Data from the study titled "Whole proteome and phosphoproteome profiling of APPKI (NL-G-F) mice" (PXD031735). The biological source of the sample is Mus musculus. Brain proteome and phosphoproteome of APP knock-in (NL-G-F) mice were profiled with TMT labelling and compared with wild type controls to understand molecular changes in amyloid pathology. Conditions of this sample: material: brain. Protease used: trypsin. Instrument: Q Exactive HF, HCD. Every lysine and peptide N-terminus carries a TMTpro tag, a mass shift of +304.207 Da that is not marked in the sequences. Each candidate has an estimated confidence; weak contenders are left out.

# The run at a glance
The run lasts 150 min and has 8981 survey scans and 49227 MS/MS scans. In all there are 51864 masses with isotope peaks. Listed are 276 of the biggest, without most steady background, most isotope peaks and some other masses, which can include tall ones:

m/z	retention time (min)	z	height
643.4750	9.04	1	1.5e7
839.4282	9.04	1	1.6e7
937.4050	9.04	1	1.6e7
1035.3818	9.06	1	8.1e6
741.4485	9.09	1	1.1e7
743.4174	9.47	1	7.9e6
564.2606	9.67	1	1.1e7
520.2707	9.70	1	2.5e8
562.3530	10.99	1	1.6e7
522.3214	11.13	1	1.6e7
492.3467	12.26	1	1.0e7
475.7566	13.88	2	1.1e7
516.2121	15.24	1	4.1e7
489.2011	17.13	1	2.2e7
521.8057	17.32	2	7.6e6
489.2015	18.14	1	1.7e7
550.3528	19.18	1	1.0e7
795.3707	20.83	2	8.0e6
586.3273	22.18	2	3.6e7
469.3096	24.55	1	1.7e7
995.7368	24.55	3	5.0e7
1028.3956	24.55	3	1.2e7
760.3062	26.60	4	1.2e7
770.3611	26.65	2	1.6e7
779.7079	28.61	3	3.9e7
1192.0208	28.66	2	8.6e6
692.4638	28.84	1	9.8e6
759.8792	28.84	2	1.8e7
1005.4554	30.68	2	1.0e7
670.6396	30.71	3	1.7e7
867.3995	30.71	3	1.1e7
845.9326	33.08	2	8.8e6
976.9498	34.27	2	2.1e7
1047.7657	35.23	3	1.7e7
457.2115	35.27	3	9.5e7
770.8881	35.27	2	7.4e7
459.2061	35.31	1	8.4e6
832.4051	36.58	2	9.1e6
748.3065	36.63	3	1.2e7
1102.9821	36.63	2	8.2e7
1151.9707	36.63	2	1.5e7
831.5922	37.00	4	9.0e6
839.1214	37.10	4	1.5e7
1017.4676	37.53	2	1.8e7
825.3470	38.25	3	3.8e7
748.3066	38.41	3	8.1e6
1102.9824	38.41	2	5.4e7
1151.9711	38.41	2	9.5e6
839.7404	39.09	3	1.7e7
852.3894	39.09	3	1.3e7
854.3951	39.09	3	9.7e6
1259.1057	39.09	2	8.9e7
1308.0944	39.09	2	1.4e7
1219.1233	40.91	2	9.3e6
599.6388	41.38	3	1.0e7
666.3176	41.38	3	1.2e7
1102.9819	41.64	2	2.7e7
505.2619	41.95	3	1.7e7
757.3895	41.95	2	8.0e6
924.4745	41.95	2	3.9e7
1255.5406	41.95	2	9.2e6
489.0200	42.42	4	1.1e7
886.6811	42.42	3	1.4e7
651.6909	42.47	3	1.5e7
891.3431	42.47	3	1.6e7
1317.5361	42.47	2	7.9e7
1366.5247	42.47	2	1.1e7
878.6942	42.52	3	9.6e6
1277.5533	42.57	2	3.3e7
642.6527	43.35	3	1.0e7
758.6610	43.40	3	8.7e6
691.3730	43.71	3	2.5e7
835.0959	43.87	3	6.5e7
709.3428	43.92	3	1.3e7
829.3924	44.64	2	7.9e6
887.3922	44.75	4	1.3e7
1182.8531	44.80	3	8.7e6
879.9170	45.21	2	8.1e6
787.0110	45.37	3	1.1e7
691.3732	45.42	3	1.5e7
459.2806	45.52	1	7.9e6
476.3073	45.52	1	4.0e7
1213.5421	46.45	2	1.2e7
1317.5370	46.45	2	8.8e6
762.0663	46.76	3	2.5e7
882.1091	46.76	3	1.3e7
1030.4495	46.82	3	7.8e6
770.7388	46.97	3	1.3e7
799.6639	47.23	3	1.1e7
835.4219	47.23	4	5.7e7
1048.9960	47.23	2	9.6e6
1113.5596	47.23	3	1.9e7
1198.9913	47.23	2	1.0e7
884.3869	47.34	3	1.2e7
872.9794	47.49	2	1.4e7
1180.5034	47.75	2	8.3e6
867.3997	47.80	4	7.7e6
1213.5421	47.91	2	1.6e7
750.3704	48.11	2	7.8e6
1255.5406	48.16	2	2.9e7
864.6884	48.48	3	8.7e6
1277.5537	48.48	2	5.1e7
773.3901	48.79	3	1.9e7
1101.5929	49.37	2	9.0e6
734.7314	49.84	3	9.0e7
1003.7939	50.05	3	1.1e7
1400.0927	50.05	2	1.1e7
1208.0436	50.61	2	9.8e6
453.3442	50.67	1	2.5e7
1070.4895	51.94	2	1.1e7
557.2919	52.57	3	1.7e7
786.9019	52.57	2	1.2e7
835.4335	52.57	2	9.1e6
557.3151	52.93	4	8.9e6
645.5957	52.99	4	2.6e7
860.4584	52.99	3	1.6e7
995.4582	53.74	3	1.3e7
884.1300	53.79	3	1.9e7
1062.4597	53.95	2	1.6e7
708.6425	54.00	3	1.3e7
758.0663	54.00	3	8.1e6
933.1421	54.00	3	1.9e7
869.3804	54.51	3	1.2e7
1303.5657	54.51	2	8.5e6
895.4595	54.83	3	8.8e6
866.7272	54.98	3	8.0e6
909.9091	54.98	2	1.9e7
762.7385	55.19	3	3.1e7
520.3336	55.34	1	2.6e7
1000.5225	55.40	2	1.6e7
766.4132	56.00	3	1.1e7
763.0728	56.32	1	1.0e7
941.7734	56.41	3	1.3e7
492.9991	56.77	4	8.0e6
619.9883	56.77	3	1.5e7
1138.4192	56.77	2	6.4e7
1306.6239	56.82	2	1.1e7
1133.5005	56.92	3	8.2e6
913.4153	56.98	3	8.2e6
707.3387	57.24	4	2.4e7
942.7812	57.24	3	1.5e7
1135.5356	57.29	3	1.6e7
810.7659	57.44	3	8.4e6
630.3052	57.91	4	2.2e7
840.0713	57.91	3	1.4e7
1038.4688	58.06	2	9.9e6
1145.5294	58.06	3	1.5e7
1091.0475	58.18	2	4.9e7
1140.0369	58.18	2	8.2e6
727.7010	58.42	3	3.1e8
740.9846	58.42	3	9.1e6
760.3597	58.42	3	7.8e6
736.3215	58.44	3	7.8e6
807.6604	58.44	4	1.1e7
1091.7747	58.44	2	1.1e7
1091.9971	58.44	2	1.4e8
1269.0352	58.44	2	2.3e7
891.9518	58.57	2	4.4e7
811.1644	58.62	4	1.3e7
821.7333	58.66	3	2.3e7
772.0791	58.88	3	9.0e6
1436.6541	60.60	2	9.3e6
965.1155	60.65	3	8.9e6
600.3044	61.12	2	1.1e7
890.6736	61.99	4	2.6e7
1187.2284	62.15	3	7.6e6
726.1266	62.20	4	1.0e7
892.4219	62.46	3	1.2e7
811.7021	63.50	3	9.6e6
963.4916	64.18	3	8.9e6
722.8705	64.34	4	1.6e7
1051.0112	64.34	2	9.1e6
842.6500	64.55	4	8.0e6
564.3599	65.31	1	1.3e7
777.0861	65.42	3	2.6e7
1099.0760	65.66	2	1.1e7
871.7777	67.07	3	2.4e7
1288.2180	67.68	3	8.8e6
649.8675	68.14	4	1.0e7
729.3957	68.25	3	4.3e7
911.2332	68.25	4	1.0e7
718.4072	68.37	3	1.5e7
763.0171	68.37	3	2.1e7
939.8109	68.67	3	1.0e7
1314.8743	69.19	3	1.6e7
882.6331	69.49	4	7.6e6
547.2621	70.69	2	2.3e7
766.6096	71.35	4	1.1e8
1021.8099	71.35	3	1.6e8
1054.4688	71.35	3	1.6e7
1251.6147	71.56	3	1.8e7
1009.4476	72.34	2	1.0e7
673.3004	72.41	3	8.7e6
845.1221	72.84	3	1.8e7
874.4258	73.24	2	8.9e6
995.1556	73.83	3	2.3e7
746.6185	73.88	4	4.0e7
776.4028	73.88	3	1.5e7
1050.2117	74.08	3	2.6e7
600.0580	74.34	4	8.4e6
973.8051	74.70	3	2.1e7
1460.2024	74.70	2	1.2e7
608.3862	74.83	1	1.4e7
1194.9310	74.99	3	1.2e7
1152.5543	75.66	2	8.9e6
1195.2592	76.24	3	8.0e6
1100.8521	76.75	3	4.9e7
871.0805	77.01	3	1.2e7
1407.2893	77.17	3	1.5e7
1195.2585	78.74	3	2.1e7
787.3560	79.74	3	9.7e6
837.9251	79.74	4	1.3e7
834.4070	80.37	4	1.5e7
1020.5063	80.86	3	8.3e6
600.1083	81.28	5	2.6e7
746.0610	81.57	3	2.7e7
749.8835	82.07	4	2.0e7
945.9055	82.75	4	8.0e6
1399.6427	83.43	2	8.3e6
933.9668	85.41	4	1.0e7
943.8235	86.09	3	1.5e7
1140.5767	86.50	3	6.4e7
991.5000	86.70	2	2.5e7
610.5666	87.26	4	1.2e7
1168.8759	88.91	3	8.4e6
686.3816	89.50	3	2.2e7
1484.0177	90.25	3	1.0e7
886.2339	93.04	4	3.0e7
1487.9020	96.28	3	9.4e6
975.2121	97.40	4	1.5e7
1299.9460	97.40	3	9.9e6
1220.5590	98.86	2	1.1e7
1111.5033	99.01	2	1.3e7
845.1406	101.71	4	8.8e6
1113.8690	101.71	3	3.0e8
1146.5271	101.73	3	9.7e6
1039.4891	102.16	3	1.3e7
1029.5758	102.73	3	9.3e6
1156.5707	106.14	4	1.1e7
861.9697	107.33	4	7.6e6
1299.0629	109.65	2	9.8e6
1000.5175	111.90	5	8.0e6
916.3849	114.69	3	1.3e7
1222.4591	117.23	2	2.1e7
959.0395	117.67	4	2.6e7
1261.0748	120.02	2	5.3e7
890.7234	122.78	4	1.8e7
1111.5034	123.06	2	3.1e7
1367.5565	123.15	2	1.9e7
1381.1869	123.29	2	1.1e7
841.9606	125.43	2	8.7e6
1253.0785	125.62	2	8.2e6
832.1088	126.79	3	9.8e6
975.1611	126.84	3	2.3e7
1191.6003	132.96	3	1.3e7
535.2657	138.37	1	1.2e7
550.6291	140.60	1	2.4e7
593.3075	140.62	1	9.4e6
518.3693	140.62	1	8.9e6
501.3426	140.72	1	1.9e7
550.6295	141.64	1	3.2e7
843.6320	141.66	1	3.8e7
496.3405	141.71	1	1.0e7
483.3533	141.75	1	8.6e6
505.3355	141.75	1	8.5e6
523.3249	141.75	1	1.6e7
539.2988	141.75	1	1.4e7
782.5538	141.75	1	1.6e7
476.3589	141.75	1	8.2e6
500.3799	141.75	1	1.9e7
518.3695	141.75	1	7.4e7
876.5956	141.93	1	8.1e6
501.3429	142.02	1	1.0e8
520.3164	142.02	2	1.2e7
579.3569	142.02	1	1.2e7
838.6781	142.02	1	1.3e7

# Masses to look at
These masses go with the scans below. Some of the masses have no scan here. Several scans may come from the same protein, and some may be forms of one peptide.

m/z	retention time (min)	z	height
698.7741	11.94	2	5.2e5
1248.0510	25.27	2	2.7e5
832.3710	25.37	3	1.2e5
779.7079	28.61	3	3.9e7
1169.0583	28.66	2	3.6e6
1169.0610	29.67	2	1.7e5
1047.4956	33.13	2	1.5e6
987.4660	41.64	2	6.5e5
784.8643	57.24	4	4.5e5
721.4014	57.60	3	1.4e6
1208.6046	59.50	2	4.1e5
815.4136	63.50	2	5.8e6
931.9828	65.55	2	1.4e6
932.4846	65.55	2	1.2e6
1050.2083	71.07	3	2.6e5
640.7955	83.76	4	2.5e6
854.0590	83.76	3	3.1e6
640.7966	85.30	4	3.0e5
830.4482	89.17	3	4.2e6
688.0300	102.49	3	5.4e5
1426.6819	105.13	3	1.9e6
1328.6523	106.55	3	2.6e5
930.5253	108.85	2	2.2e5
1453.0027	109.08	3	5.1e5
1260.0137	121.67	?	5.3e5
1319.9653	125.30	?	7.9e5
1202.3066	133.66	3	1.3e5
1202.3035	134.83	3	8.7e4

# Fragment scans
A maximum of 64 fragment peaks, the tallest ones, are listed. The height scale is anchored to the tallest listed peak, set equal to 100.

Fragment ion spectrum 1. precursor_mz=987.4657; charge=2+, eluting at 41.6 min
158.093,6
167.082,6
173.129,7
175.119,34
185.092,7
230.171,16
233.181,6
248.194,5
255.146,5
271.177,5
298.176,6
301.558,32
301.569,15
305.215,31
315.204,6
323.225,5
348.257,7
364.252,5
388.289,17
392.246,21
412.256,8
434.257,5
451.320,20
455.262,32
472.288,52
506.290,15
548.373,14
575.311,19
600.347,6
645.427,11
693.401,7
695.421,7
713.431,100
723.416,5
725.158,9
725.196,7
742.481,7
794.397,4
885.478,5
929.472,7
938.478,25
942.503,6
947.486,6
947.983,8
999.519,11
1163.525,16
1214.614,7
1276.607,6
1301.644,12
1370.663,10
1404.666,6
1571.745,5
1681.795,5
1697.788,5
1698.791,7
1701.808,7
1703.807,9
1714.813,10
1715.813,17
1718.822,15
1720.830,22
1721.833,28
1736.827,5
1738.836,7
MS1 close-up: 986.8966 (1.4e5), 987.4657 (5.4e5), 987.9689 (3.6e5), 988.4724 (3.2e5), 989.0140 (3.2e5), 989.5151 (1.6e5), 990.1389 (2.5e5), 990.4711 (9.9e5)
Match: SNS(+79.97)SGGTGGGDLQPSLR (confidence 98%)
Annotated peaks:
- y1-NH3, 158.093
- internal-PS-H2O, 167.082
- y1, 175.119
- internal-PS, 185.092
- y2-NH3, 271.177
- internal-PSL, 298.176
- tag ion, 305.215
- a1, 364.252
- b1, 392.246
- y4-NH3, 455.262
- y4, 472.288
- b2, 506.290
- b3-H3PO4, 575.311
- y5, 600.347
- y6-H2O, 695.421
- y6, 713.431
- y8, 885.478
- p-H3PO4++, 938.478
- y9, 942.503
- y10, 999.519
- b11-H3PO4, 1163.525
- y13, 1214.614
- b12-H3PO4, 1276.607
- y14, 1301.644
- y15-H3PO4, 1370.663
- b13-H3PO4, 1404.666

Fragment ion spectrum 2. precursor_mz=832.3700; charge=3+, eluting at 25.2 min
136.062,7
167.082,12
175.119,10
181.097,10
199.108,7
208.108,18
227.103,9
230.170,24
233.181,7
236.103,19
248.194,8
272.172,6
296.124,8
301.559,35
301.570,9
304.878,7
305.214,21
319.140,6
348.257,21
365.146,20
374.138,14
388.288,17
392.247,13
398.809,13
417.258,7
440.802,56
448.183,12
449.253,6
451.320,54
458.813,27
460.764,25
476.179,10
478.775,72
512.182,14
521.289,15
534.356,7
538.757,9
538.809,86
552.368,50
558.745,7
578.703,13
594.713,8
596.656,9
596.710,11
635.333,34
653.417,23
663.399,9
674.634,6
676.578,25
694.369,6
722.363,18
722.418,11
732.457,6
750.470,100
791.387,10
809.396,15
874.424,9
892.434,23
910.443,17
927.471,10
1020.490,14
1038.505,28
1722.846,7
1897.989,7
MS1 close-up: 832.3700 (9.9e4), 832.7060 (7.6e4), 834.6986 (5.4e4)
Match: SENSSTQS(+79.97)S(+79.97)PEM(+15.99)PTTK (confidence 99%)
Annotated peaks:
- tag ion, 305.214
- internal-PEM(+15.99), 374.138
- b1, 392.247
- y5-CH4SO++, 417.258
- y5++, 449.253
- y1, 451.320
- b2, 521.289
- y2-H2O, 534.356
- y2, 552.368
- b3, 635.333
- y3, 653.417
- a4, 694.369
- b4, 722.363
- y4-H2O, 732.457
- y4, 750.470
- b5-H2O, 791.387
- b5, 809.396
- b6-H2O, 892.434
- b6, 910.443
- b7-H2O, 1020.490
- b7, 1038.505

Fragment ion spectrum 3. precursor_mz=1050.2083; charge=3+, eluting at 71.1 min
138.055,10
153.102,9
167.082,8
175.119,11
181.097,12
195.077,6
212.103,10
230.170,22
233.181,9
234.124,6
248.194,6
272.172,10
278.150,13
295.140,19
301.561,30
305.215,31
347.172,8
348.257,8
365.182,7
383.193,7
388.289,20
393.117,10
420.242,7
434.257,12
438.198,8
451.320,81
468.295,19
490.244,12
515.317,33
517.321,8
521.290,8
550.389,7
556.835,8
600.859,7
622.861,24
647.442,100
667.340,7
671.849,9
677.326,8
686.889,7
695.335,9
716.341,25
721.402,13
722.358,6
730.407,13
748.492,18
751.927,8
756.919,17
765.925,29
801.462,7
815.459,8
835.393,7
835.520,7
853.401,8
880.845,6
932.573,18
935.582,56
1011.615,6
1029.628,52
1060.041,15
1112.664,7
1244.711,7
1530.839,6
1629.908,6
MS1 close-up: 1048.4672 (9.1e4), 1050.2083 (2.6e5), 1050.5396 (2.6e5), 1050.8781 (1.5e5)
Match: EKS(+79.97)PPDQSAVPNT(+79.97)PPSTPVK (confidence 99%)
Annotated peaks:
- internal-PN, 212.103
- tag ion, 305.215
- internal-PPST, 383.193
- internal-PNT(+79.97), 393.117
- b1, 434.257
- internal-PPDQ, 438.198
- y1, 451.320
- b3-H3PO4++, 468.295
- y7++, 515.317
- y2, 550.389
- y8-H3PO4++, 556.835
- b6-H3PO4++, 622.861
- y3, 647.442
- b6++, 671.849
- b7-H3PO4++, 686.889
- b8-H3PO4++, 730.407
- y4, 748.492
- b9-H3PO4++, 765.925
- b10-H3PO4++, 815.459
- y5, 835.520
- y6, 932.573
- b3-H3PO4, 935.582
- y7-H2O, 1011.615
- y7, 1029.628
- b14-H3PO4++, 1060.041
- y8-H3PO4, 1112.664
- b6-H3PO4, 1244.711
- b9-H3PO4, 1530.839
- b10-H3PO4, 1629.908

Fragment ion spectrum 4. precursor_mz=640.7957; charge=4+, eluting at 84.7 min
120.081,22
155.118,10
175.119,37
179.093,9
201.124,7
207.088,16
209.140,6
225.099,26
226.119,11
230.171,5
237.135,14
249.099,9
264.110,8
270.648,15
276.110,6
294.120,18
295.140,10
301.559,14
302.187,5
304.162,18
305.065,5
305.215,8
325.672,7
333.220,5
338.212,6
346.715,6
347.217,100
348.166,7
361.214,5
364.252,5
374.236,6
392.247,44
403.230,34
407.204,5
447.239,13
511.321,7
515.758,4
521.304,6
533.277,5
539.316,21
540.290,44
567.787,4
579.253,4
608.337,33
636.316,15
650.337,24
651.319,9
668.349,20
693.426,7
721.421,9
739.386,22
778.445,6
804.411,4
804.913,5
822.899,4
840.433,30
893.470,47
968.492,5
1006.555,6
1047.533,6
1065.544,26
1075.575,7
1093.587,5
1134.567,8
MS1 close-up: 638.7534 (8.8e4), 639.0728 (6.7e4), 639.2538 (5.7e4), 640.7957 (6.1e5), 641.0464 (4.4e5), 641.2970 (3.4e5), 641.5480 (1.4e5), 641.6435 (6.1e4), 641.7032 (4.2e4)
Match: SFS(+79.97)LGDLSHS(+79.97)PQTAQHVER (confidence 99%)
Annotated peaks:
- F immonium, 120.081
- y1, 175.119
- internal-LS, 201.124
- internal-SH-H2O, 207.088
- internal-HV-CO, 209.140
- internal-SH, 225.099
- internal-PQ, 226.119
- internal-HV, 237.135
- y4++, 270.648
- y2, 304.162
- internal-HS(+79.97), 305.065
- tag ion, 305.215
- y5-H2O++, 325.672
- a1, 364.252
- b1, 392.247
- y3, 403.230
- a2, 511.321
- b2-H2O, 521.304
- y9++, 533.277
- b2, 539.316
- y4, 540.290
- y10-H3PO4++, 567.787
- b3-H3PO4, 608.337
- y11-H3PO4++, 636.316
- y5-H2O, 650.337
- y5-NH3, 651.319
- y5, 668.349
- b4-H3PO4, 721.421
- y6, 739.386
- b5-H3PO4, 778.445
- y7, 840.433
- b6-H3PO4, 893.470
- y8, 968.492
- b7-H3PO4, 1006.555
- y9-H2O, 1047.533
- y9, 1065.544
- b8-H3PO4, 1093.587
- y10-H3PO4, 1134.567

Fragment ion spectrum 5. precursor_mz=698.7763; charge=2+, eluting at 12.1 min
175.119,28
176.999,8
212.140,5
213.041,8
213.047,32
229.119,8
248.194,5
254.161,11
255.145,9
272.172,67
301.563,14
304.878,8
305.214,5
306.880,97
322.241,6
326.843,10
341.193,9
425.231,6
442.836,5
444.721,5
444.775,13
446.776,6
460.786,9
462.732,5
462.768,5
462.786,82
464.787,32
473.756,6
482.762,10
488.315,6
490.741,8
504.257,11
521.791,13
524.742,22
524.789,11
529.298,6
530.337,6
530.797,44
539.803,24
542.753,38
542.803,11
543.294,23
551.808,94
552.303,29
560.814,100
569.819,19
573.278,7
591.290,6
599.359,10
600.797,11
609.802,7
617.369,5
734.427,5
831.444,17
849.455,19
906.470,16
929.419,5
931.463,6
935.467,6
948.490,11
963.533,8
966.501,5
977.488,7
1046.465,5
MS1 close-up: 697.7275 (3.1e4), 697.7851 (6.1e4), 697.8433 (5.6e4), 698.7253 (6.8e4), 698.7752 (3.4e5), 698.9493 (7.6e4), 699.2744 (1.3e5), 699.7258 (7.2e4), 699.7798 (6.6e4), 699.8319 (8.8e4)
Match: not identified

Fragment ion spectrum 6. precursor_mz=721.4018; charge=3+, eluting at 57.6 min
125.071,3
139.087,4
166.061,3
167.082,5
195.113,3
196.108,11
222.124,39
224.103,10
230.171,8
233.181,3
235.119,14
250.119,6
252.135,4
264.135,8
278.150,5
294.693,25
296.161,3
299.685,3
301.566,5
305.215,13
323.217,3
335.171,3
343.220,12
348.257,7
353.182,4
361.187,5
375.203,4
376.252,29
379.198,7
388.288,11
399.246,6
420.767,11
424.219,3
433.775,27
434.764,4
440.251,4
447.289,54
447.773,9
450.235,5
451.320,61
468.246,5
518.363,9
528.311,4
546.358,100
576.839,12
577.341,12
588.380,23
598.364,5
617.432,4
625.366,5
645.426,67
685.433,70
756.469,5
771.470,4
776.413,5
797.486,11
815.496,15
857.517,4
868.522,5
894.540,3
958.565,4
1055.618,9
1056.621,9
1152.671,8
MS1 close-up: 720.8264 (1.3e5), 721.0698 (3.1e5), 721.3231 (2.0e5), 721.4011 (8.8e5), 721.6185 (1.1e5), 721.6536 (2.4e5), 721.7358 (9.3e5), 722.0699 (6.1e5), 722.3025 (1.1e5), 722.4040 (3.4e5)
Match: AAVVTS(+79.97)PPPTTAPHK (confidence 90%) or AAVVT(+79.97)SPPPTTAPHK (confidence 10%)
The peaks do not settle the modification site.
Annotated peaks (best match):
- internal-PP, 195.113
- internal-PH, 235.119
- internal-PPT-H2O, 278.150
- y2++, 294.693
- internal-PPT, 296.161
- tag ion, 305.215
- y3++, 343.220
- a1, 348.257
- b1, 376.252
- b2, 447.289
- y1, 451.320
- internal-PPTTA, 468.246
- a3, 518.363
- y7++, 528.311
- b3, 546.358
- y8++, 576.839
- y8++ isotope, 577.341
- y2, 588.380
- a4, 617.432
- y9++, 625.366
- b4, 645.426
- y3, 685.433
- y4, 756.469
- b6-H3PO4, 815.496
- y5, 857.517
- y6, 958.565
- y7, 1055.618
- y7 isotope, 1056.621
- y8, 1152.671

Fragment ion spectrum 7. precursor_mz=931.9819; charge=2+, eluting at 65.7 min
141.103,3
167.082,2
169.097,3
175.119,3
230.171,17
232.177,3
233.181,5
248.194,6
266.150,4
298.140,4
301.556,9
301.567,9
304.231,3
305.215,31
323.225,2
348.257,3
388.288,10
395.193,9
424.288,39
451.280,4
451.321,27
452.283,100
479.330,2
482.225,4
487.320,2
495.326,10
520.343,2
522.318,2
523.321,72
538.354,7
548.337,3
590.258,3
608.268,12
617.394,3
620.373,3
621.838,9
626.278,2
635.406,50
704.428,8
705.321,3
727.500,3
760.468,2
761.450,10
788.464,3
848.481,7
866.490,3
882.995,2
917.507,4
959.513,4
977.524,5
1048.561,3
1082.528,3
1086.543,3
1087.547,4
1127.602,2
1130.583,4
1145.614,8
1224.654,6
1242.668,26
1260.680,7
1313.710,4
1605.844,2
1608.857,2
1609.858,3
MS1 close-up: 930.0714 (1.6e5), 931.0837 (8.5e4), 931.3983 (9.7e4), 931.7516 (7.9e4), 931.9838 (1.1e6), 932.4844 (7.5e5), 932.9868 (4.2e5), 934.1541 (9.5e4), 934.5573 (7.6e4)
Match: FAPPAESGS(+79.97)PSK (confidence 98%)
Annotated peaks:
- internal-AP-CO, 141.103
- internal-AP, 169.097
- internal-APP, 266.150
- internal-PAE, 298.140
- tag ion, 305.215
- internal-PPAE, 395.193
- a1, 424.288
- y1, 451.321
- b1, 452.283
- internal-PPAES, 482.225
- a2, 495.326
- y2-H2O, 520.343
- b2, 523.321
- y2, 538.354
- y3-H2O, 617.394
- b3, 620.373
- y10-H3PO4++, 621.838
- y3, 635.406
- y4-H3PO4, 704.428
- a5, 760.468
- y5-H3PO4, 761.450
- b5, 788.464
- y6-H3PO4, 848.481
- p-H3PO4++, 882.995
- b6, 917.507
- y7-H3PO4, 977.524
- y8-H3PO4, 1048.561
- b9-H3PO4, 1130.583
- y9-H3PO4, 1145.614
- y10-H3PO4, 1242.668
- y11-H3PO4, 1313.710

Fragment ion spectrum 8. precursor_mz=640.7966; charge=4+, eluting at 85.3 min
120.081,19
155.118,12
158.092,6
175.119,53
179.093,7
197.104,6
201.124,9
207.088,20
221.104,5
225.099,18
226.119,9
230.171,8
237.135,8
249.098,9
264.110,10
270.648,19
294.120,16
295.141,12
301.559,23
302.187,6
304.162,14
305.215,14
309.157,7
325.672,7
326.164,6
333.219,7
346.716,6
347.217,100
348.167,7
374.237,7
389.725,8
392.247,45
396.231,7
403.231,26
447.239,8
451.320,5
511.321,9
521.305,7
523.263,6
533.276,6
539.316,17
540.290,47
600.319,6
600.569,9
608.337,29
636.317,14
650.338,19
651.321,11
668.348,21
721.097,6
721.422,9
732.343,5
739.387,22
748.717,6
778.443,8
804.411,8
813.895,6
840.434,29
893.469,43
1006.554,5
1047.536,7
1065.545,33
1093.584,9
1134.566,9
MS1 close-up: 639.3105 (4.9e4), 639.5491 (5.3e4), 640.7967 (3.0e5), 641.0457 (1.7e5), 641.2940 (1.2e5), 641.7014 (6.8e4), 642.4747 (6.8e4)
Same precursor as scan 4. Recurring here: that scan's y3, y4, y4++, y5, y6, y7, y9 and y9++.
Match: SFS(+79.97)LGDLSHS(+79.97)PQTAQHVER (confidence 99%)
Annotated peaks:
- F immonium, 120.081
- y1-NH3, 158.092
- y1, 175.119
- internal-SH-CO, 197.104
- internal-LS, 201.124
- internal-SH-H2O, 207.088
- internal-SH, 225.099
- internal-PQ, 226.119
- internal-HV, 237.135
- y4++, 270.648
- y2, 304.162
- tag ion, 305.215
- y5-H2O++, 325.672
- y5-NH3++, 326.164
- b1, 392.247
- y3, 403.231
- a2, 511.321
- b2-H2O, 521.305
- y4-NH3, 523.263
- y9++, 533.276
- b2, 539.316
- y4, 540.290
- b3-H3PO4, 608.337
- y11-H3PO4++, 636.317
- y5-H2O, 650.338
- y5-NH3, 651.321
- y5, 668.348
- b4-H3PO4, 721.422
- y6, 739.387
- b5-H3PO4, 778.443
- y7, 840.434
- b6-H3PO4, 893.469
- b7-H3PO4, 1006.554
- y9-H2O, 1047.536
- y9, 1065.545
- b8-H3PO4, 1093.584
- y10-H3PO4, 1134.566

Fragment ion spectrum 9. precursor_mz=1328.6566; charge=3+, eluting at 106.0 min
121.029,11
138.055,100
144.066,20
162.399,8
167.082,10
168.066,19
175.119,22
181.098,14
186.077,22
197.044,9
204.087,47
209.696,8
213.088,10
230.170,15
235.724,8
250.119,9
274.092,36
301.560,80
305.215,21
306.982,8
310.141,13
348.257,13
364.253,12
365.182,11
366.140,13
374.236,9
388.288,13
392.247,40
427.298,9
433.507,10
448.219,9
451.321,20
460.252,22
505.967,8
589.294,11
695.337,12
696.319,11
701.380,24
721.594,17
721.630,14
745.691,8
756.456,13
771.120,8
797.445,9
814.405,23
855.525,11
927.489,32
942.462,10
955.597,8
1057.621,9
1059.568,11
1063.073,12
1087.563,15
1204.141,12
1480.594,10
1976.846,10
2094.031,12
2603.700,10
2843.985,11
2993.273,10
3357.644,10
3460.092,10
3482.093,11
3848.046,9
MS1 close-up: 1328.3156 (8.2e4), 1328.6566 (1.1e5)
Match: SPPDQS(+79.97)AVPNTPPST(+79.97)PVKLEEDLPQEPTSR isolated at M+2 (confidence 55%) or SPPDQS(+79.97)AVPNT(+79.97)PPSTPVKLEEDLPQEPTSR isolated at M+2 (confidence 15%) or SPPDQSAVPNT(+79.97)PPST(+79.97)PVKLEEDLPQEPTSR isolated at M+2 (confidence 5%) or SPPDQS(+79.97)AVPNTPPS(+79.97)TPVKLEEDLPQEPTSR isolated at M+2 (confidence 5%)
The peaks do not settle the modification site.
Annotated peaks (best match):
- y1, 175.119
- tag ion, 305.215
- a1, 364.253
- b1, 392.247
- y4, 460.252
- y5, 589.294
- b4, 701.380
- y7, 814.405
- y8, 927.489
- y16-H3PO4++, 1063.073

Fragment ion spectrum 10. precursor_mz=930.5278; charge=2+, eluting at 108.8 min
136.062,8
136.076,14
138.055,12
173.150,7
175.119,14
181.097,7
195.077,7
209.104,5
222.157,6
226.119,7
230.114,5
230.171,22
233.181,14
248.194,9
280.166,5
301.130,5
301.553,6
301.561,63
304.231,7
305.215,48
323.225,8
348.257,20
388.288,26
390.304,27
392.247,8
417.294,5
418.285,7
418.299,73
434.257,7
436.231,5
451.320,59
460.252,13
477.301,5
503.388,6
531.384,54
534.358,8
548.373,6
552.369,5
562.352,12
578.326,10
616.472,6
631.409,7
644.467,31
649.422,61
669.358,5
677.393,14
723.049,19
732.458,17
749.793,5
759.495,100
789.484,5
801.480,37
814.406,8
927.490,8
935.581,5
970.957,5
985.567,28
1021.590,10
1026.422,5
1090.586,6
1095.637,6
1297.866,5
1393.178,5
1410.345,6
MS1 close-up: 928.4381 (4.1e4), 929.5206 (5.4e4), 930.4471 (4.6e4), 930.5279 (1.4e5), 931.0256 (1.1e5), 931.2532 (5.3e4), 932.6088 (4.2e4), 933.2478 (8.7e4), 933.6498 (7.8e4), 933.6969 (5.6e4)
Match: LLLDPSST(+79.97)PTK (confidence 90%) or LLLDPS(+79.97)STPTK (confidence 5%)
The peaks do not settle the modification site.
Annotated peaks (best match):
- tag ion, 305.215
- a1, 390.304
- b1, 418.299
- y1, 451.320
- a2, 503.388
- b2, 531.384
- y2-H2O, 534.358
- y2, 552.369
- a3, 616.472
- y3-H2O, 631.409
- b3, 644.467
- y3, 649.422
- y4-H3PO4, 732.458
- b4, 759.495

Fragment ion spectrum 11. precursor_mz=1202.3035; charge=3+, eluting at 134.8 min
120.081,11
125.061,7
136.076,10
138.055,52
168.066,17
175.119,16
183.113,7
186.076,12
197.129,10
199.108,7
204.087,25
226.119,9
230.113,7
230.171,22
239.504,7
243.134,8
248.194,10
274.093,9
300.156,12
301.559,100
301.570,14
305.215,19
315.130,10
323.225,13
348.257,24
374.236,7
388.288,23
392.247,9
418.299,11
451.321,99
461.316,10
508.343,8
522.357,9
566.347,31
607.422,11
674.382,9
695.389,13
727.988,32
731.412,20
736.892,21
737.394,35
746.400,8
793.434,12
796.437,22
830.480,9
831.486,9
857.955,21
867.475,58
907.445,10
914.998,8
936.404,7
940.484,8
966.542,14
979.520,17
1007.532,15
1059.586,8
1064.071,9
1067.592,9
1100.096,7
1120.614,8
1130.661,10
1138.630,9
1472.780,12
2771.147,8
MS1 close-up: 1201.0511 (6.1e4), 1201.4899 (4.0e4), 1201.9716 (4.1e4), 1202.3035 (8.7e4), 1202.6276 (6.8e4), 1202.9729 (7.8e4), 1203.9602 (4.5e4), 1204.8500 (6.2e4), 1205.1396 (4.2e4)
Match: RSNS(+79.97)VTAGVQADLELEGLAGLATVATEDK isolated at M+1 (confidence 35%) or RS(+79.97)NSVTAGVQADLELEGLAGLATVATEDK isolated at M+1 (confidence 35%) or RSNSVT(+79.97)AGVQADLELEGLAGLATVATEDK isolated at M+1 (confidence 30%)
The peaks do not settle the modification site.
Annotated peaks (best match):
- internal-TAG, 230.113
- internal-ADL, 300.156
- tag ion, 305.215
- internal-QAD, 315.130
- y1, 451.321
- b1, 461.316
- y2, 566.347
- y3, 695.389
- b4-H3PO4, 731.412
- b12-H3PO4++, 736.892
- b12-H3PO4++ isotope, 737.394
- b13-H3PO4++, 793.434
- y4, 796.437
- b5-H3PO4, 830.480
- b5-H3PO4 isotope, 831.486
- b14-H3PO4++, 857.955
- y5, 867.475
- y6, 966.542
- b17-H3PO4++, 1007.532
- b8-H3PO4, 1059.586
- b18-H3PO4++, 1064.071
- y7, 1067.592
- y8-H2O, 1120.614
- y8, 1138.630
- b12-H3PO4, 1472.780

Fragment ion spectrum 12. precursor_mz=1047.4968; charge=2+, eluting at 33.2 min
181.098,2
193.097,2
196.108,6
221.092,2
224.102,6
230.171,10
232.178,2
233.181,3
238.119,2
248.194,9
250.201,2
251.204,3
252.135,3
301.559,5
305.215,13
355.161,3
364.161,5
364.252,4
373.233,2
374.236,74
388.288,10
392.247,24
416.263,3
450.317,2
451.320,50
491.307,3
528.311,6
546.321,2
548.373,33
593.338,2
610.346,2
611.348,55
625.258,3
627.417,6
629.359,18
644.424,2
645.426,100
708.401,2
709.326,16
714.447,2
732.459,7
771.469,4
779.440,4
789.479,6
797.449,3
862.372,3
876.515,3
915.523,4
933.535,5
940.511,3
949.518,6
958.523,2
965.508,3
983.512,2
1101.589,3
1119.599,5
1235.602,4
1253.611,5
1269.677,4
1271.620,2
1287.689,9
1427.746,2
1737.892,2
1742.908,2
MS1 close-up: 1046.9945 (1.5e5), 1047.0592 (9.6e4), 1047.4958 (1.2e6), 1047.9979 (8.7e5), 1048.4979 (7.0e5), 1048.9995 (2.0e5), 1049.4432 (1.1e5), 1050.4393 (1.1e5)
Match: S(+79.97)PGT(+79.97)PAGEGSGSPPK (confidence 90%) or S(+79.97)PGTPAGEGS(+79.97)GSPPK (confidence 10%)
The peaks do not settle the modification site.
Annotated peaks (best match):
- tag ion, 305.215
- internal-PAGE, 355.161
- y1, 451.320
- b3-H3PO4, 528.311
- y2, 548.373
- y3-H2O, 627.417
- y3, 645.426
- b4-H3PO4, 709.326
- y4-H2O, 714.447
- y4, 732.459
- y5-H2O, 771.469
- y5, 789.479
- y6, 876.515
- y7-H2O, 915.523
- y7, 933.535
- y9-H2O, 1101.589
- y9, 1119.599
- y11-H2O, 1269.677
- y11, 1287.689
- y13-H3PO4, 1427.746

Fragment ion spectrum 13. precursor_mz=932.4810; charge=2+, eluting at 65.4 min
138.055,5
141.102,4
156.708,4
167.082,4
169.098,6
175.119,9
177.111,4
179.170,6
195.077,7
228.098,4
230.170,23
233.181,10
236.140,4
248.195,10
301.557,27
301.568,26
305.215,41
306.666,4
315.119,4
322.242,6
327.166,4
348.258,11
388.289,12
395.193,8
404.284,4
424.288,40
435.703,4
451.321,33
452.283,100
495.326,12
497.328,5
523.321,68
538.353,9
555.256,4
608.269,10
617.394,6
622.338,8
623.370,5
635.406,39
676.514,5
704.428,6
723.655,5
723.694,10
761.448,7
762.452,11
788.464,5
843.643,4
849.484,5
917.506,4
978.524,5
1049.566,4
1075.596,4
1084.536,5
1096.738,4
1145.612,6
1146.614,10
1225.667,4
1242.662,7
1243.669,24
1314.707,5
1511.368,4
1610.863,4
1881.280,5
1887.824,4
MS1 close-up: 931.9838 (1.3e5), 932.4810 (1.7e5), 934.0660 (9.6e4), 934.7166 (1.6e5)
Match: FAPPAESGS(+79.97)PSK isolated at M+1 (confidence 90%)
Annotated peaks:
- internal-AP-CO, 141.102
- internal-AP, 169.098
- tag ion, 305.215
- internal-PPAE, 395.193
- a1, 424.288
- y1, 451.321
- b1, 452.283
- a2, 495.326
- b2, 523.321
- y2, 538.353
- y3-H2O, 617.394
- y3, 635.406
- y4-H3PO4, 704.428
- y5-H3PO4, 761.448
- y5-H3PO4 isotope, 762.452
- b5, 788.464
- b6, 917.506
- y9-H3PO4, 1145.612
- y9-H3PO4 isotope, 1146.614
- y10-H3PO4, 1242.662
- y10-H3PO4 isotope, 1243.669

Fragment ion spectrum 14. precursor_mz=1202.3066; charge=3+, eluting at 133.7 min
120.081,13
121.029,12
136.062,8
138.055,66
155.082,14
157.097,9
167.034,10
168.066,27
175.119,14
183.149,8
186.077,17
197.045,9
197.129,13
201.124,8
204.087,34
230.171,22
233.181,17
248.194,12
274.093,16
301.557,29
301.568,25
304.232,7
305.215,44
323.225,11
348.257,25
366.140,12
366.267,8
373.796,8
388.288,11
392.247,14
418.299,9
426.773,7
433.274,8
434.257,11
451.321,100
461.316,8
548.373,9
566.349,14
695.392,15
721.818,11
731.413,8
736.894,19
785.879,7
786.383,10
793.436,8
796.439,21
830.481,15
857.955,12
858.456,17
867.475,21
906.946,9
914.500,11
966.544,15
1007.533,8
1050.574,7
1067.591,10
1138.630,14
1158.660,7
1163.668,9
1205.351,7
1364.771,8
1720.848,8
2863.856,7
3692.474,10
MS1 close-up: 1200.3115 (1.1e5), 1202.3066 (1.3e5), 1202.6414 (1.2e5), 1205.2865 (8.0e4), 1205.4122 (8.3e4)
Match: RSNS(+79.97)VTAGVQADLELEGLAGLATVATEDK isolated at M+1 (confidence 35%) or RS(+79.97)NSVTAGVQADLELEGLAGLATVATEDK isolated at M+1 (confidence 30%) or RSNSVT(+79.97)AGVQADLELEGLAGLATVATEDK isolated at M+1 (confidence 25%)
The peaks do not settle the modification site.
Annotated peaks (best match):
- tag ion, 305.215
- y1, 451.321
- b1, 461.316
- y2, 566.349
- y3, 695.392
- b4-H3PO4, 731.413
- b12-H3PO4++, 736.894
- b12++, 785.879
- b12++ isotope, 786.383
- b13-H3PO4++, 793.436
- y4, 796.439
- b5-H3PO4, 830.481
- b14-H3PO4++, 857.955
- b14-H3PO4++ isotope, 858.456
- y5, 867.475
- b14++, 906.946
- b15-H3PO4++, 914.500
- y6, 966.544
- b17-H3PO4++, 1007.533
- y7-NH3, 1050.574
- y7, 1067.591
- y8, 1138.630
- b9-H3PO4, 1158.660

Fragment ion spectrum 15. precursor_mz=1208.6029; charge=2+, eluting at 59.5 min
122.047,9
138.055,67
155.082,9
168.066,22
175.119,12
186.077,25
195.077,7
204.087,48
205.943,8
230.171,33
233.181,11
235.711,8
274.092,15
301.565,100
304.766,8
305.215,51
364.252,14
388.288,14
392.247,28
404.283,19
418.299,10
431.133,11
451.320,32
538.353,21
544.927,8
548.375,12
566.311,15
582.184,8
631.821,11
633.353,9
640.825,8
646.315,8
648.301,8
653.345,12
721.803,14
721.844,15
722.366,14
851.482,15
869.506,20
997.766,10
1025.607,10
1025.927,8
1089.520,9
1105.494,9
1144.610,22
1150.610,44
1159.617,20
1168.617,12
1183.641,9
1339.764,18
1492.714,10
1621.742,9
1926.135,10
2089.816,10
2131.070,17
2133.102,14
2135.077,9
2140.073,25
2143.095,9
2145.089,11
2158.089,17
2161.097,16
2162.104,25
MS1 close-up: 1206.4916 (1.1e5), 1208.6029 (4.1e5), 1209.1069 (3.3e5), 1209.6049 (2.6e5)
Match: SSSSS(+79.97)QESLNRPFSSK (confidence 90%)
Annotated peaks:
- tag ion, 305.215
- a1, 364.252
- b1, 392.247
- y1, 451.320
- y2, 538.353
- b3, 566.311
- b4, 653.345
- b5-H3PO4, 722.366
- y5, 869.506
- y6, 1025.607
- p-H3PO4++, 1159.617
- y9, 1339.764

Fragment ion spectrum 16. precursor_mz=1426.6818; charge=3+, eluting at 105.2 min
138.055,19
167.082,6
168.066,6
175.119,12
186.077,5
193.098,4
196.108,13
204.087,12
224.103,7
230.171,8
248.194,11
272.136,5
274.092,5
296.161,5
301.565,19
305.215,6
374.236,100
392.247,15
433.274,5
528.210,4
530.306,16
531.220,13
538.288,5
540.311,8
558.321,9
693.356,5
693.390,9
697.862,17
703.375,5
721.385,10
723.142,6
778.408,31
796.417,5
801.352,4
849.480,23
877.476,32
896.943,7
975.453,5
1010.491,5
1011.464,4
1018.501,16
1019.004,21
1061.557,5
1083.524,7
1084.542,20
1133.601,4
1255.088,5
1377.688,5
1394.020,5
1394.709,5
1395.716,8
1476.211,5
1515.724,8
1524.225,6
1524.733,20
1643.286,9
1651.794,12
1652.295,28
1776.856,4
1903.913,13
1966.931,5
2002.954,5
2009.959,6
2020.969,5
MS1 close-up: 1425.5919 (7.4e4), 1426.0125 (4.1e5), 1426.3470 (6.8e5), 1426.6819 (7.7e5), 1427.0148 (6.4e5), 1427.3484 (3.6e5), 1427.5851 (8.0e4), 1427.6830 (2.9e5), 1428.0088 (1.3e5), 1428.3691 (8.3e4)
Match: S(+79.97)PSYGVPSAPPTLEGSAEEPFPGGGEGPRPGPSSEQLNR isolated at M+2 (confidence 55%) or SPS(+79.97)YGVPSAPPTLEGSAEEPFPGGGEGPRPGPSSEQLNR isolated at M+2 (confidence 35%)
The peaks do not settle the modification site.
Annotated peaks (best match):
- y1, 175.119
- y2-NH3, 272.136
- internal-PPT, 296.161
- tag ion, 305.215
- y4, 530.306
- internal-PPTLE, 538.288
- b3-H3PO4, 558.321
- y13++, 697.862
- b4-H3PO4, 721.385
- b5-H3PO4, 778.408
- b4-H2O, 801.352
- b6-H3PO4, 877.476
- b6, 975.453
- y20++, 1018.501
- y20++ isotope, 1019.004
- b8-H3PO4, 1061.557
- y10, 1084.542
- y25++, 1255.088
- y13-NH3, 1377.688
- y13, 1394.709
- y13 isotope, 1395.716

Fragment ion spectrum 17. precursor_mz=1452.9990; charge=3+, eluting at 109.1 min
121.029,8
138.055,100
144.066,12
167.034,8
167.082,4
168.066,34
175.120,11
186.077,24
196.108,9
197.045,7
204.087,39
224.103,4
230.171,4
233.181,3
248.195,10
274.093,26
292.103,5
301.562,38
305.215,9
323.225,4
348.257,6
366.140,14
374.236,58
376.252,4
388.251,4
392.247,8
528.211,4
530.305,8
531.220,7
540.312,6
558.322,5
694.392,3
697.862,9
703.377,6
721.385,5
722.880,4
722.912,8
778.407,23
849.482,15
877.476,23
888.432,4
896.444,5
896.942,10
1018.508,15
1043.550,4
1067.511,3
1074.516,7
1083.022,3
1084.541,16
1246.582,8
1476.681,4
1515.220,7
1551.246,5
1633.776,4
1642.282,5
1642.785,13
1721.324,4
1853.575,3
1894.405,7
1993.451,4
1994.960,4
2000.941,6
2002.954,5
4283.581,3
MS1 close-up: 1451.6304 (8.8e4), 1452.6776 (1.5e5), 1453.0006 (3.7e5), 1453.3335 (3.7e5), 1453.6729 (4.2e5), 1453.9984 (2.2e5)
Match: SPS(+79.97)YGVPSAPPTLEGS(+79.97)AEEPFPGGGEGPRPGPSSEQLNR isolated at M+1 (confidence 30%) or SPS(+79.97)YGVPSAPPT(+79.97)LEGSAEEPFPGGGEGPRPGPSSEQLNR isolated at M+1 (confidence 20%) or SPS(+79.97)YGVPS(+79.97)APPTLEGSAEEPFPGGGEGPRPGPSSEQLNR isolated at M+1 (confidence 20%) or S(+79.97)PSYGVPSAPPTLEGS(+79.97)AEEPFPGGGEGPRPGPSSEQLNR isolated at M+1 (confidence 10%)
The peaks do not settle the modification site.
Annotated peaks (best match):
- y1, 175.120
- tag ion, 305.215
- b1, 392.247
- y4, 530.305
- b3-H3PO4, 558.322
- y13++, 697.862
- b4-H3PO4, 721.385
- b5-H3PO4, 778.407
- b6-H3PO4, 877.476
- y18++, 896.444
- y18++ isotope, 896.942
- y20++, 1018.508
- y10-NH3, 1067.511
- y21-NH3++, 1074.516
- y21++, 1083.022
- y10, 1084.541
- y33-H3PO4++, 1642.282
- y33-H3PO4++ isotope, 1642.785

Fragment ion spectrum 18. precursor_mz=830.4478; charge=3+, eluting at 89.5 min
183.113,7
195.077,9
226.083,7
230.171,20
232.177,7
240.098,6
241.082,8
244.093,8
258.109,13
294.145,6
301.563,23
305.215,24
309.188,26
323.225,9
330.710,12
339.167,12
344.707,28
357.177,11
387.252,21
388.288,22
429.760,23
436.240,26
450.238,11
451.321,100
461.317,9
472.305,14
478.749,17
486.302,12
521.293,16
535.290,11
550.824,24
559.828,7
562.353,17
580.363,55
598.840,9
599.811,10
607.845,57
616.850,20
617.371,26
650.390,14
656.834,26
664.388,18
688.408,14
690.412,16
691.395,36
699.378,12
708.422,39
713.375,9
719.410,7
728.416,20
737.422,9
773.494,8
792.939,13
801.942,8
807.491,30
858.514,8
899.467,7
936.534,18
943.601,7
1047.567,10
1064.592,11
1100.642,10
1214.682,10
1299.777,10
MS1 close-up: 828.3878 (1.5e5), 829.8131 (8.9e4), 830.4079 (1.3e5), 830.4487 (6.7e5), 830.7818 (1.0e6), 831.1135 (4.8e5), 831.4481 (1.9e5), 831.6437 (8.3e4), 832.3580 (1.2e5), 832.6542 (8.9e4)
Match: RSS(+79.97)AIGIENIQEVQEK (confidence 70%) or RS(+79.97)SAIGIENIQEVQEK (confidence 30%)
The peaks do not settle the modification site.
Annotated peaks (best match):
- internal-EN-H2O, 226.083
- internal-QE-H2O, 240.098
- internal-EN, 244.093
- internal-QE, 258.109
- tag ion, 305.215
- b3-H3PO4++, 309.188
- internal-IEN-H2O, 339.167
- b4-H3PO4++, 344.707
- internal-IEN, 357.177
- b6-H3PO4++, 429.760
- b5++, 450.238
- y1, 451.321
- b1, 461.317
- b6++, 478.749
- b7-H3PO4++, 486.302
- b7++, 535.290
- b8-H3PO4++, 550.824
- y2-H2O, 562.353
- y2, 580.363
- b8++, 599.811
- b9-H3PO4++, 607.845
- b3-H3PO4, 617.371
- b9++, 656.834
- b10-H3PO4++, 664.388
- b4-H3PO4, 688.408
- y3-H2O, 690.412
- y3-NH3, 691.395
- y3, 708.422
- b10++, 713.375
- b11-H3PO4++, 728.416
- b12-H3PO4++, 792.939
- y4, 807.491
- b6-H3PO4, 858.514
- b5, 899.467
- y5, 936.534
- y6-NH3, 1047.567
- y6, 1064.592
- b8-H3PO4, 1100.642
- b9-H3PO4, 1214.682

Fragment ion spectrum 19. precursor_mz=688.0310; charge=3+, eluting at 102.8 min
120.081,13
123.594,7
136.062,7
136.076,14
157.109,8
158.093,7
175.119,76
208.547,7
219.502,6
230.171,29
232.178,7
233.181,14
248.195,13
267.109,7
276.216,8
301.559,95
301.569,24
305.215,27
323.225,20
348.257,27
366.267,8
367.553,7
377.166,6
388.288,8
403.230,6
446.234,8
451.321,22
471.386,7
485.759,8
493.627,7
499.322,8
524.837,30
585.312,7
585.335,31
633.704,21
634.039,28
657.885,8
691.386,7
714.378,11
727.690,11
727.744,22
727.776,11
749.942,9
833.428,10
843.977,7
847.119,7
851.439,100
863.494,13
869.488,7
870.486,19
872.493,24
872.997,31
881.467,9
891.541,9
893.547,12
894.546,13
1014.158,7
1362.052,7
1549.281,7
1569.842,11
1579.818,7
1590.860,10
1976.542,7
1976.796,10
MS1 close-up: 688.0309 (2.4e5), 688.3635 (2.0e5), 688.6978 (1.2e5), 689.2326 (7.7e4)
Match: no reliable match

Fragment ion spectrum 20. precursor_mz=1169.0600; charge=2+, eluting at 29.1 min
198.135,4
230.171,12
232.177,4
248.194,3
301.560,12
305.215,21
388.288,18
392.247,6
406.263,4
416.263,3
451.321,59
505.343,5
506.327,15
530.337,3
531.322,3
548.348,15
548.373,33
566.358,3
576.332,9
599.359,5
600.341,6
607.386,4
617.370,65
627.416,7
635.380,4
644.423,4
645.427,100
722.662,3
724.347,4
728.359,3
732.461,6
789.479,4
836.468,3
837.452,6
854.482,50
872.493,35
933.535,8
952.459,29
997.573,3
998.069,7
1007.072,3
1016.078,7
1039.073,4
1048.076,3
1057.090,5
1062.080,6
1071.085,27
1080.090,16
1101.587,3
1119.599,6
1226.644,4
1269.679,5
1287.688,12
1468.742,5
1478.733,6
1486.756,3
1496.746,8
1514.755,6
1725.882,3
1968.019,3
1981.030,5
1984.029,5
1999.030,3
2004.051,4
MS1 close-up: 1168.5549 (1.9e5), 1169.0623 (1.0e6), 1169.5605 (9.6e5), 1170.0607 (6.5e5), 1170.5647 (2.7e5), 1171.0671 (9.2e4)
Compared with scan 12, the neutral mass is about 243.13 Da heavier. Recurring here: scan 12's y1, y2, y3, y4, y5, y7, y9 and y11.
Match: SRS(+79.97)PGT(+79.97)PAGEGSGSPPK (confidence 85%) or SRSPGT(+79.97)PAGEGS(+79.97)GSPPK (confidence 10%)
The peaks do not settle the modification site.
Annotated peaks (best match):
- tag ion, 305.215
- b1, 392.247
- y1, 451.321
- b2-H2O, 530.337
- b2-NH3, 531.322
- b2, 548.348
- y2, 548.373
- b3-H3PO4, 617.370
- y3-H2O, 627.416
- y3, 645.427
- y4, 732.461
- y5, 789.479
- y7, 933.535
- b6-H3PO4, 952.459
- y9-H2O, 1101.587
- y9, 1119.599
- y11-H2O, 1269.679
- y11, 1287.688

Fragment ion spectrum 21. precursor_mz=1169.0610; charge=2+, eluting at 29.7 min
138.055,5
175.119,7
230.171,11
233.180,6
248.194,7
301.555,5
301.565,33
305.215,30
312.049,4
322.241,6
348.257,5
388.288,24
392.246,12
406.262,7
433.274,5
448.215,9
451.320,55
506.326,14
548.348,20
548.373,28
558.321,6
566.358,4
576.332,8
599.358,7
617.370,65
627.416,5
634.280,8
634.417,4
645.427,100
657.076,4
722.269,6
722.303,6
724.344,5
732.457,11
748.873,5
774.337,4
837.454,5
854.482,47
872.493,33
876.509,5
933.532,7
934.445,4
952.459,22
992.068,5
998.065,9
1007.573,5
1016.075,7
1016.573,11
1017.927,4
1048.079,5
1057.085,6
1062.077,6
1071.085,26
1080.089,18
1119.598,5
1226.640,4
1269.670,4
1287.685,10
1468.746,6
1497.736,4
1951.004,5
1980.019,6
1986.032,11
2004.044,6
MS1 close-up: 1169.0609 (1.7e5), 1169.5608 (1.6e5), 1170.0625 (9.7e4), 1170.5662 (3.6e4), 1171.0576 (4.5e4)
Same precursor as scan 20. Recurring here: scan 20's b2, y1, y2, y3, y4, y7, y9 and y11.
Match: SRS(+79.97)PGT(+79.97)PAGEGSGSPPK (confidence 99%)
Annotated peaks:
- tag ion, 305.215
- b1, 392.246
- y1, 451.320
- b2, 548.348
- y2, 548.373
- b3-H3PO4, 617.370
- y3-H2O, 627.416
- y3, 645.427
- b11-H2O++, 722.303
- y4, 732.457
- y6, 876.509
- y7, 933.532
- b6-H3PO4, 952.459
- y9, 1119.598
- y11-H2O, 1269.670
- y11, 1287.685

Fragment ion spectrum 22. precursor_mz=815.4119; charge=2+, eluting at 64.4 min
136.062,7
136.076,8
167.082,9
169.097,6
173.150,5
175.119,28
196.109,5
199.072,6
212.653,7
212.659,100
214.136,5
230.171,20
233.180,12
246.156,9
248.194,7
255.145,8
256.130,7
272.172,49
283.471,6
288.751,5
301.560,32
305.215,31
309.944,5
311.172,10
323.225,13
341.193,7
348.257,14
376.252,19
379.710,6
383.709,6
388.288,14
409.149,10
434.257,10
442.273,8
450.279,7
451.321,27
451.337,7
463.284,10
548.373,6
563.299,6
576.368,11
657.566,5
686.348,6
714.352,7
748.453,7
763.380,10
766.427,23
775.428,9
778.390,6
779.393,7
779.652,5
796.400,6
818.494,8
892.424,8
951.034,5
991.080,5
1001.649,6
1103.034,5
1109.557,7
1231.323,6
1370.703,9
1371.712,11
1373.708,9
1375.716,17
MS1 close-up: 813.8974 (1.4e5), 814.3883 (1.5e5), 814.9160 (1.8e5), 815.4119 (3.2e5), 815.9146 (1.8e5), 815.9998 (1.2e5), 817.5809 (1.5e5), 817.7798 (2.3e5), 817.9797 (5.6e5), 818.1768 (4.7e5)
Match: ASLLESSAAGS(+79.97)PR (confidence 95%)
Annotated peaks:
- y1, 175.119
- y2-NH3, 255.145
- y2, 272.172
- tag ion, 305.215
- y3-H3PO4, 341.193
- a1, 348.257
- b1, 376.252
- b2, 463.284
- a3, 548.373
- b3, 576.368
- y8-H3PO4, 714.352
- p-H3PO4++, 766.427
- b5, 818.494

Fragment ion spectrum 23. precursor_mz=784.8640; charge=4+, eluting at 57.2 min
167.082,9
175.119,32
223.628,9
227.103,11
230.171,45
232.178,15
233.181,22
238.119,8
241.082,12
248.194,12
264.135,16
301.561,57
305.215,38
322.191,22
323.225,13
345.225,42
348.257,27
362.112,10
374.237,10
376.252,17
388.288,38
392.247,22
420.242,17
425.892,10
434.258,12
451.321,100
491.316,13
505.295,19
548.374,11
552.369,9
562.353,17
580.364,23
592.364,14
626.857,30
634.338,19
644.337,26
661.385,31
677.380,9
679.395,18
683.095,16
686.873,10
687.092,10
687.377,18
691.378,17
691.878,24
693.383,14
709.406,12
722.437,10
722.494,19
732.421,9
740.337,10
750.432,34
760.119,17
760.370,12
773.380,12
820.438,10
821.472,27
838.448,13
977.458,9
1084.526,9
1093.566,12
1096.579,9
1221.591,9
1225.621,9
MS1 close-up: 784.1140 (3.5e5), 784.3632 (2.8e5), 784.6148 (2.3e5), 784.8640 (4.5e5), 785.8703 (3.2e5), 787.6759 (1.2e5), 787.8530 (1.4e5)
Match: SVTSAAPPS(+79.97)PAT(+79.97)THQHSLEEPSN(+0.98)GIR (confidence 85%)
Annotated peaks:
- y1, 175.119
- tag ion, 305.215
- y3, 345.225
- internal-PPS(+79.97), 362.112
- b1, 392.247
- b2, 491.316
- b3, 592.364
- y6, 644.337
- b4-H2O, 661.385
- b4, 679.395
- a5, 722.437
- b5-H2O, 732.421
- b5, 750.432
- p-H3PO4++++, 760.370
- y7, 773.380
- b6, 821.472
- y10-H2O, 1084.526
- y11-H2O, 1221.591

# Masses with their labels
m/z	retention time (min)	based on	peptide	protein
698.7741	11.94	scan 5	unlabelled	-
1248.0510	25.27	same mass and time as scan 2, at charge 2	SENSSTQS(+79.97)S(+79.97)PEM(+15.99)PTTK	Rap1gap
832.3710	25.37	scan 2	SENSSTQS(+79.97)S(+79.97)PEM(+15.99)PTTK	Rap1gap
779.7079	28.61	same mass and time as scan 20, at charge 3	SRS(+79.97)PGT(+79.97)PAGEGSGSPPK (site uncertain)	Add1
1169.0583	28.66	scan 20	SRS(+79.97)PGT(+79.97)PAGEGSGSPPK (site uncertain)	Add1
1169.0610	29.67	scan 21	SRS(+79.97)PGT(+79.97)PAGEGSGSPPK	Add1
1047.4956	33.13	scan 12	S(+79.97)PGT(+79.97)PAGEGSGSPPK (site uncertain)	Add1
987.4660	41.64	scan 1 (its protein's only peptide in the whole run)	SNS(+79.97)SGGTGGGDLQPSLR	Ankrd50 (rests on one peptide)
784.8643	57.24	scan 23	SVTSAAPPS(+79.97)PAT(+79.97)THQHSLEEPSN(+0.98)GIR	Akap5
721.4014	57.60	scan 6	AAVVTS(+79.97)PPPTTAPHK (site uncertain)	Add1
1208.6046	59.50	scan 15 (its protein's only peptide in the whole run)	SSSSS(+79.97)QESLNRPFSSK	Clasp2 (rests on one peptide)
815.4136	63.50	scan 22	ASLLESSAAGS(+79.97)PR	Akap5
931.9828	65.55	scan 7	FAPPAESGS(+79.97)PSK	Raph1
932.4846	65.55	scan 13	FAPPAESGS(+79.97)PSK isolated at M+1	Raph1
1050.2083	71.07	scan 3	EKS(+79.97)PPDQSAVPNT(+79.97)PPSTPVK	Add1
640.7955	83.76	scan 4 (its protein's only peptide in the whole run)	SFS(+79.97)LGDLSHS(+79.97)PQTAQHVER	Ccdc177 (rests on one peptide)
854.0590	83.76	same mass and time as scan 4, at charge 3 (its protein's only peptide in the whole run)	SFS(+79.97)LGDLSHS(+79.97)PQTAQHVER	Ccdc177 (rests on one peptide)
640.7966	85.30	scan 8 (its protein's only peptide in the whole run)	SFS(+79.97)LGDLSHS(+79.97)PQTAQHVER	Ccdc177 (rests on one peptide)
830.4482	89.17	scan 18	RSS(+79.97)AIGIENIQEVQEK (site uncertain)	Rap1gap
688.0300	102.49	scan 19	unlabelled	-
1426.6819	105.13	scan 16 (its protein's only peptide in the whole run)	S(+79.97)PSYGVPSAPPTLEGSAEEPFPGGGEGPRPGPSSEQLNR isolated at M+2 (site uncertain)	Slc25a46 (rests on one peptide)
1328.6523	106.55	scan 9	SPPDQS(+79.97)AVPNTPPST(+79.97)PVKLEEDLPQEPTSR isolated at M+2 (site uncertain)	Add1
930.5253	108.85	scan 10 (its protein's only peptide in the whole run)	LLLDPSST(+79.97)PTK (site uncertain)	Lamtor1 (rests on one peptide)
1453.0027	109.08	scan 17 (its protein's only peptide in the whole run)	SPS(+79.97)YGVPSAPPTLEGS(+79.97)AEEPFPGGGEGPRPGPSSEQLNR isolated at M+1 (only a guess)	Slc25a46, if the peptide is right (rests on one peptide)
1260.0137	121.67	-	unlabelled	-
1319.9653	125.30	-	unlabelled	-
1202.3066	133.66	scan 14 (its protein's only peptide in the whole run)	RSNS(+79.97)VTAGVQADLELEGLAGLATVATEDK isolated at M+1 (site uncertain)	Dlgap3 (rests on one peptide)
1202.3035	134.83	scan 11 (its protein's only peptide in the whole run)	RSNS(+79.97)VTAGVQADLELEGLAGLATVATEDK isolated at M+1 (site uncertain)	Dlgap3 (rests on one peptide)

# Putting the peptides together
- Scans 2 and 18: 2 peptides of Rap1 GTPase-activating protein 1 (Rap1gap, A2ALS5). These scans cover residues 497-512 and 534-549 of its 663 residues.
- Scans 3, 6, 9, 12, 20 and 21: 5 peptides of Alpha-adducin (Add1, Q9QYC0). These scans cover residues 7-21, 353-369 and 598-629 of its 735 residues.
- Scans 22 and 23: 2 peptides of A-kinase anchor protein 5 (Akap5, D3YVF0). These scans cover residues 241-279 of its 745 residues.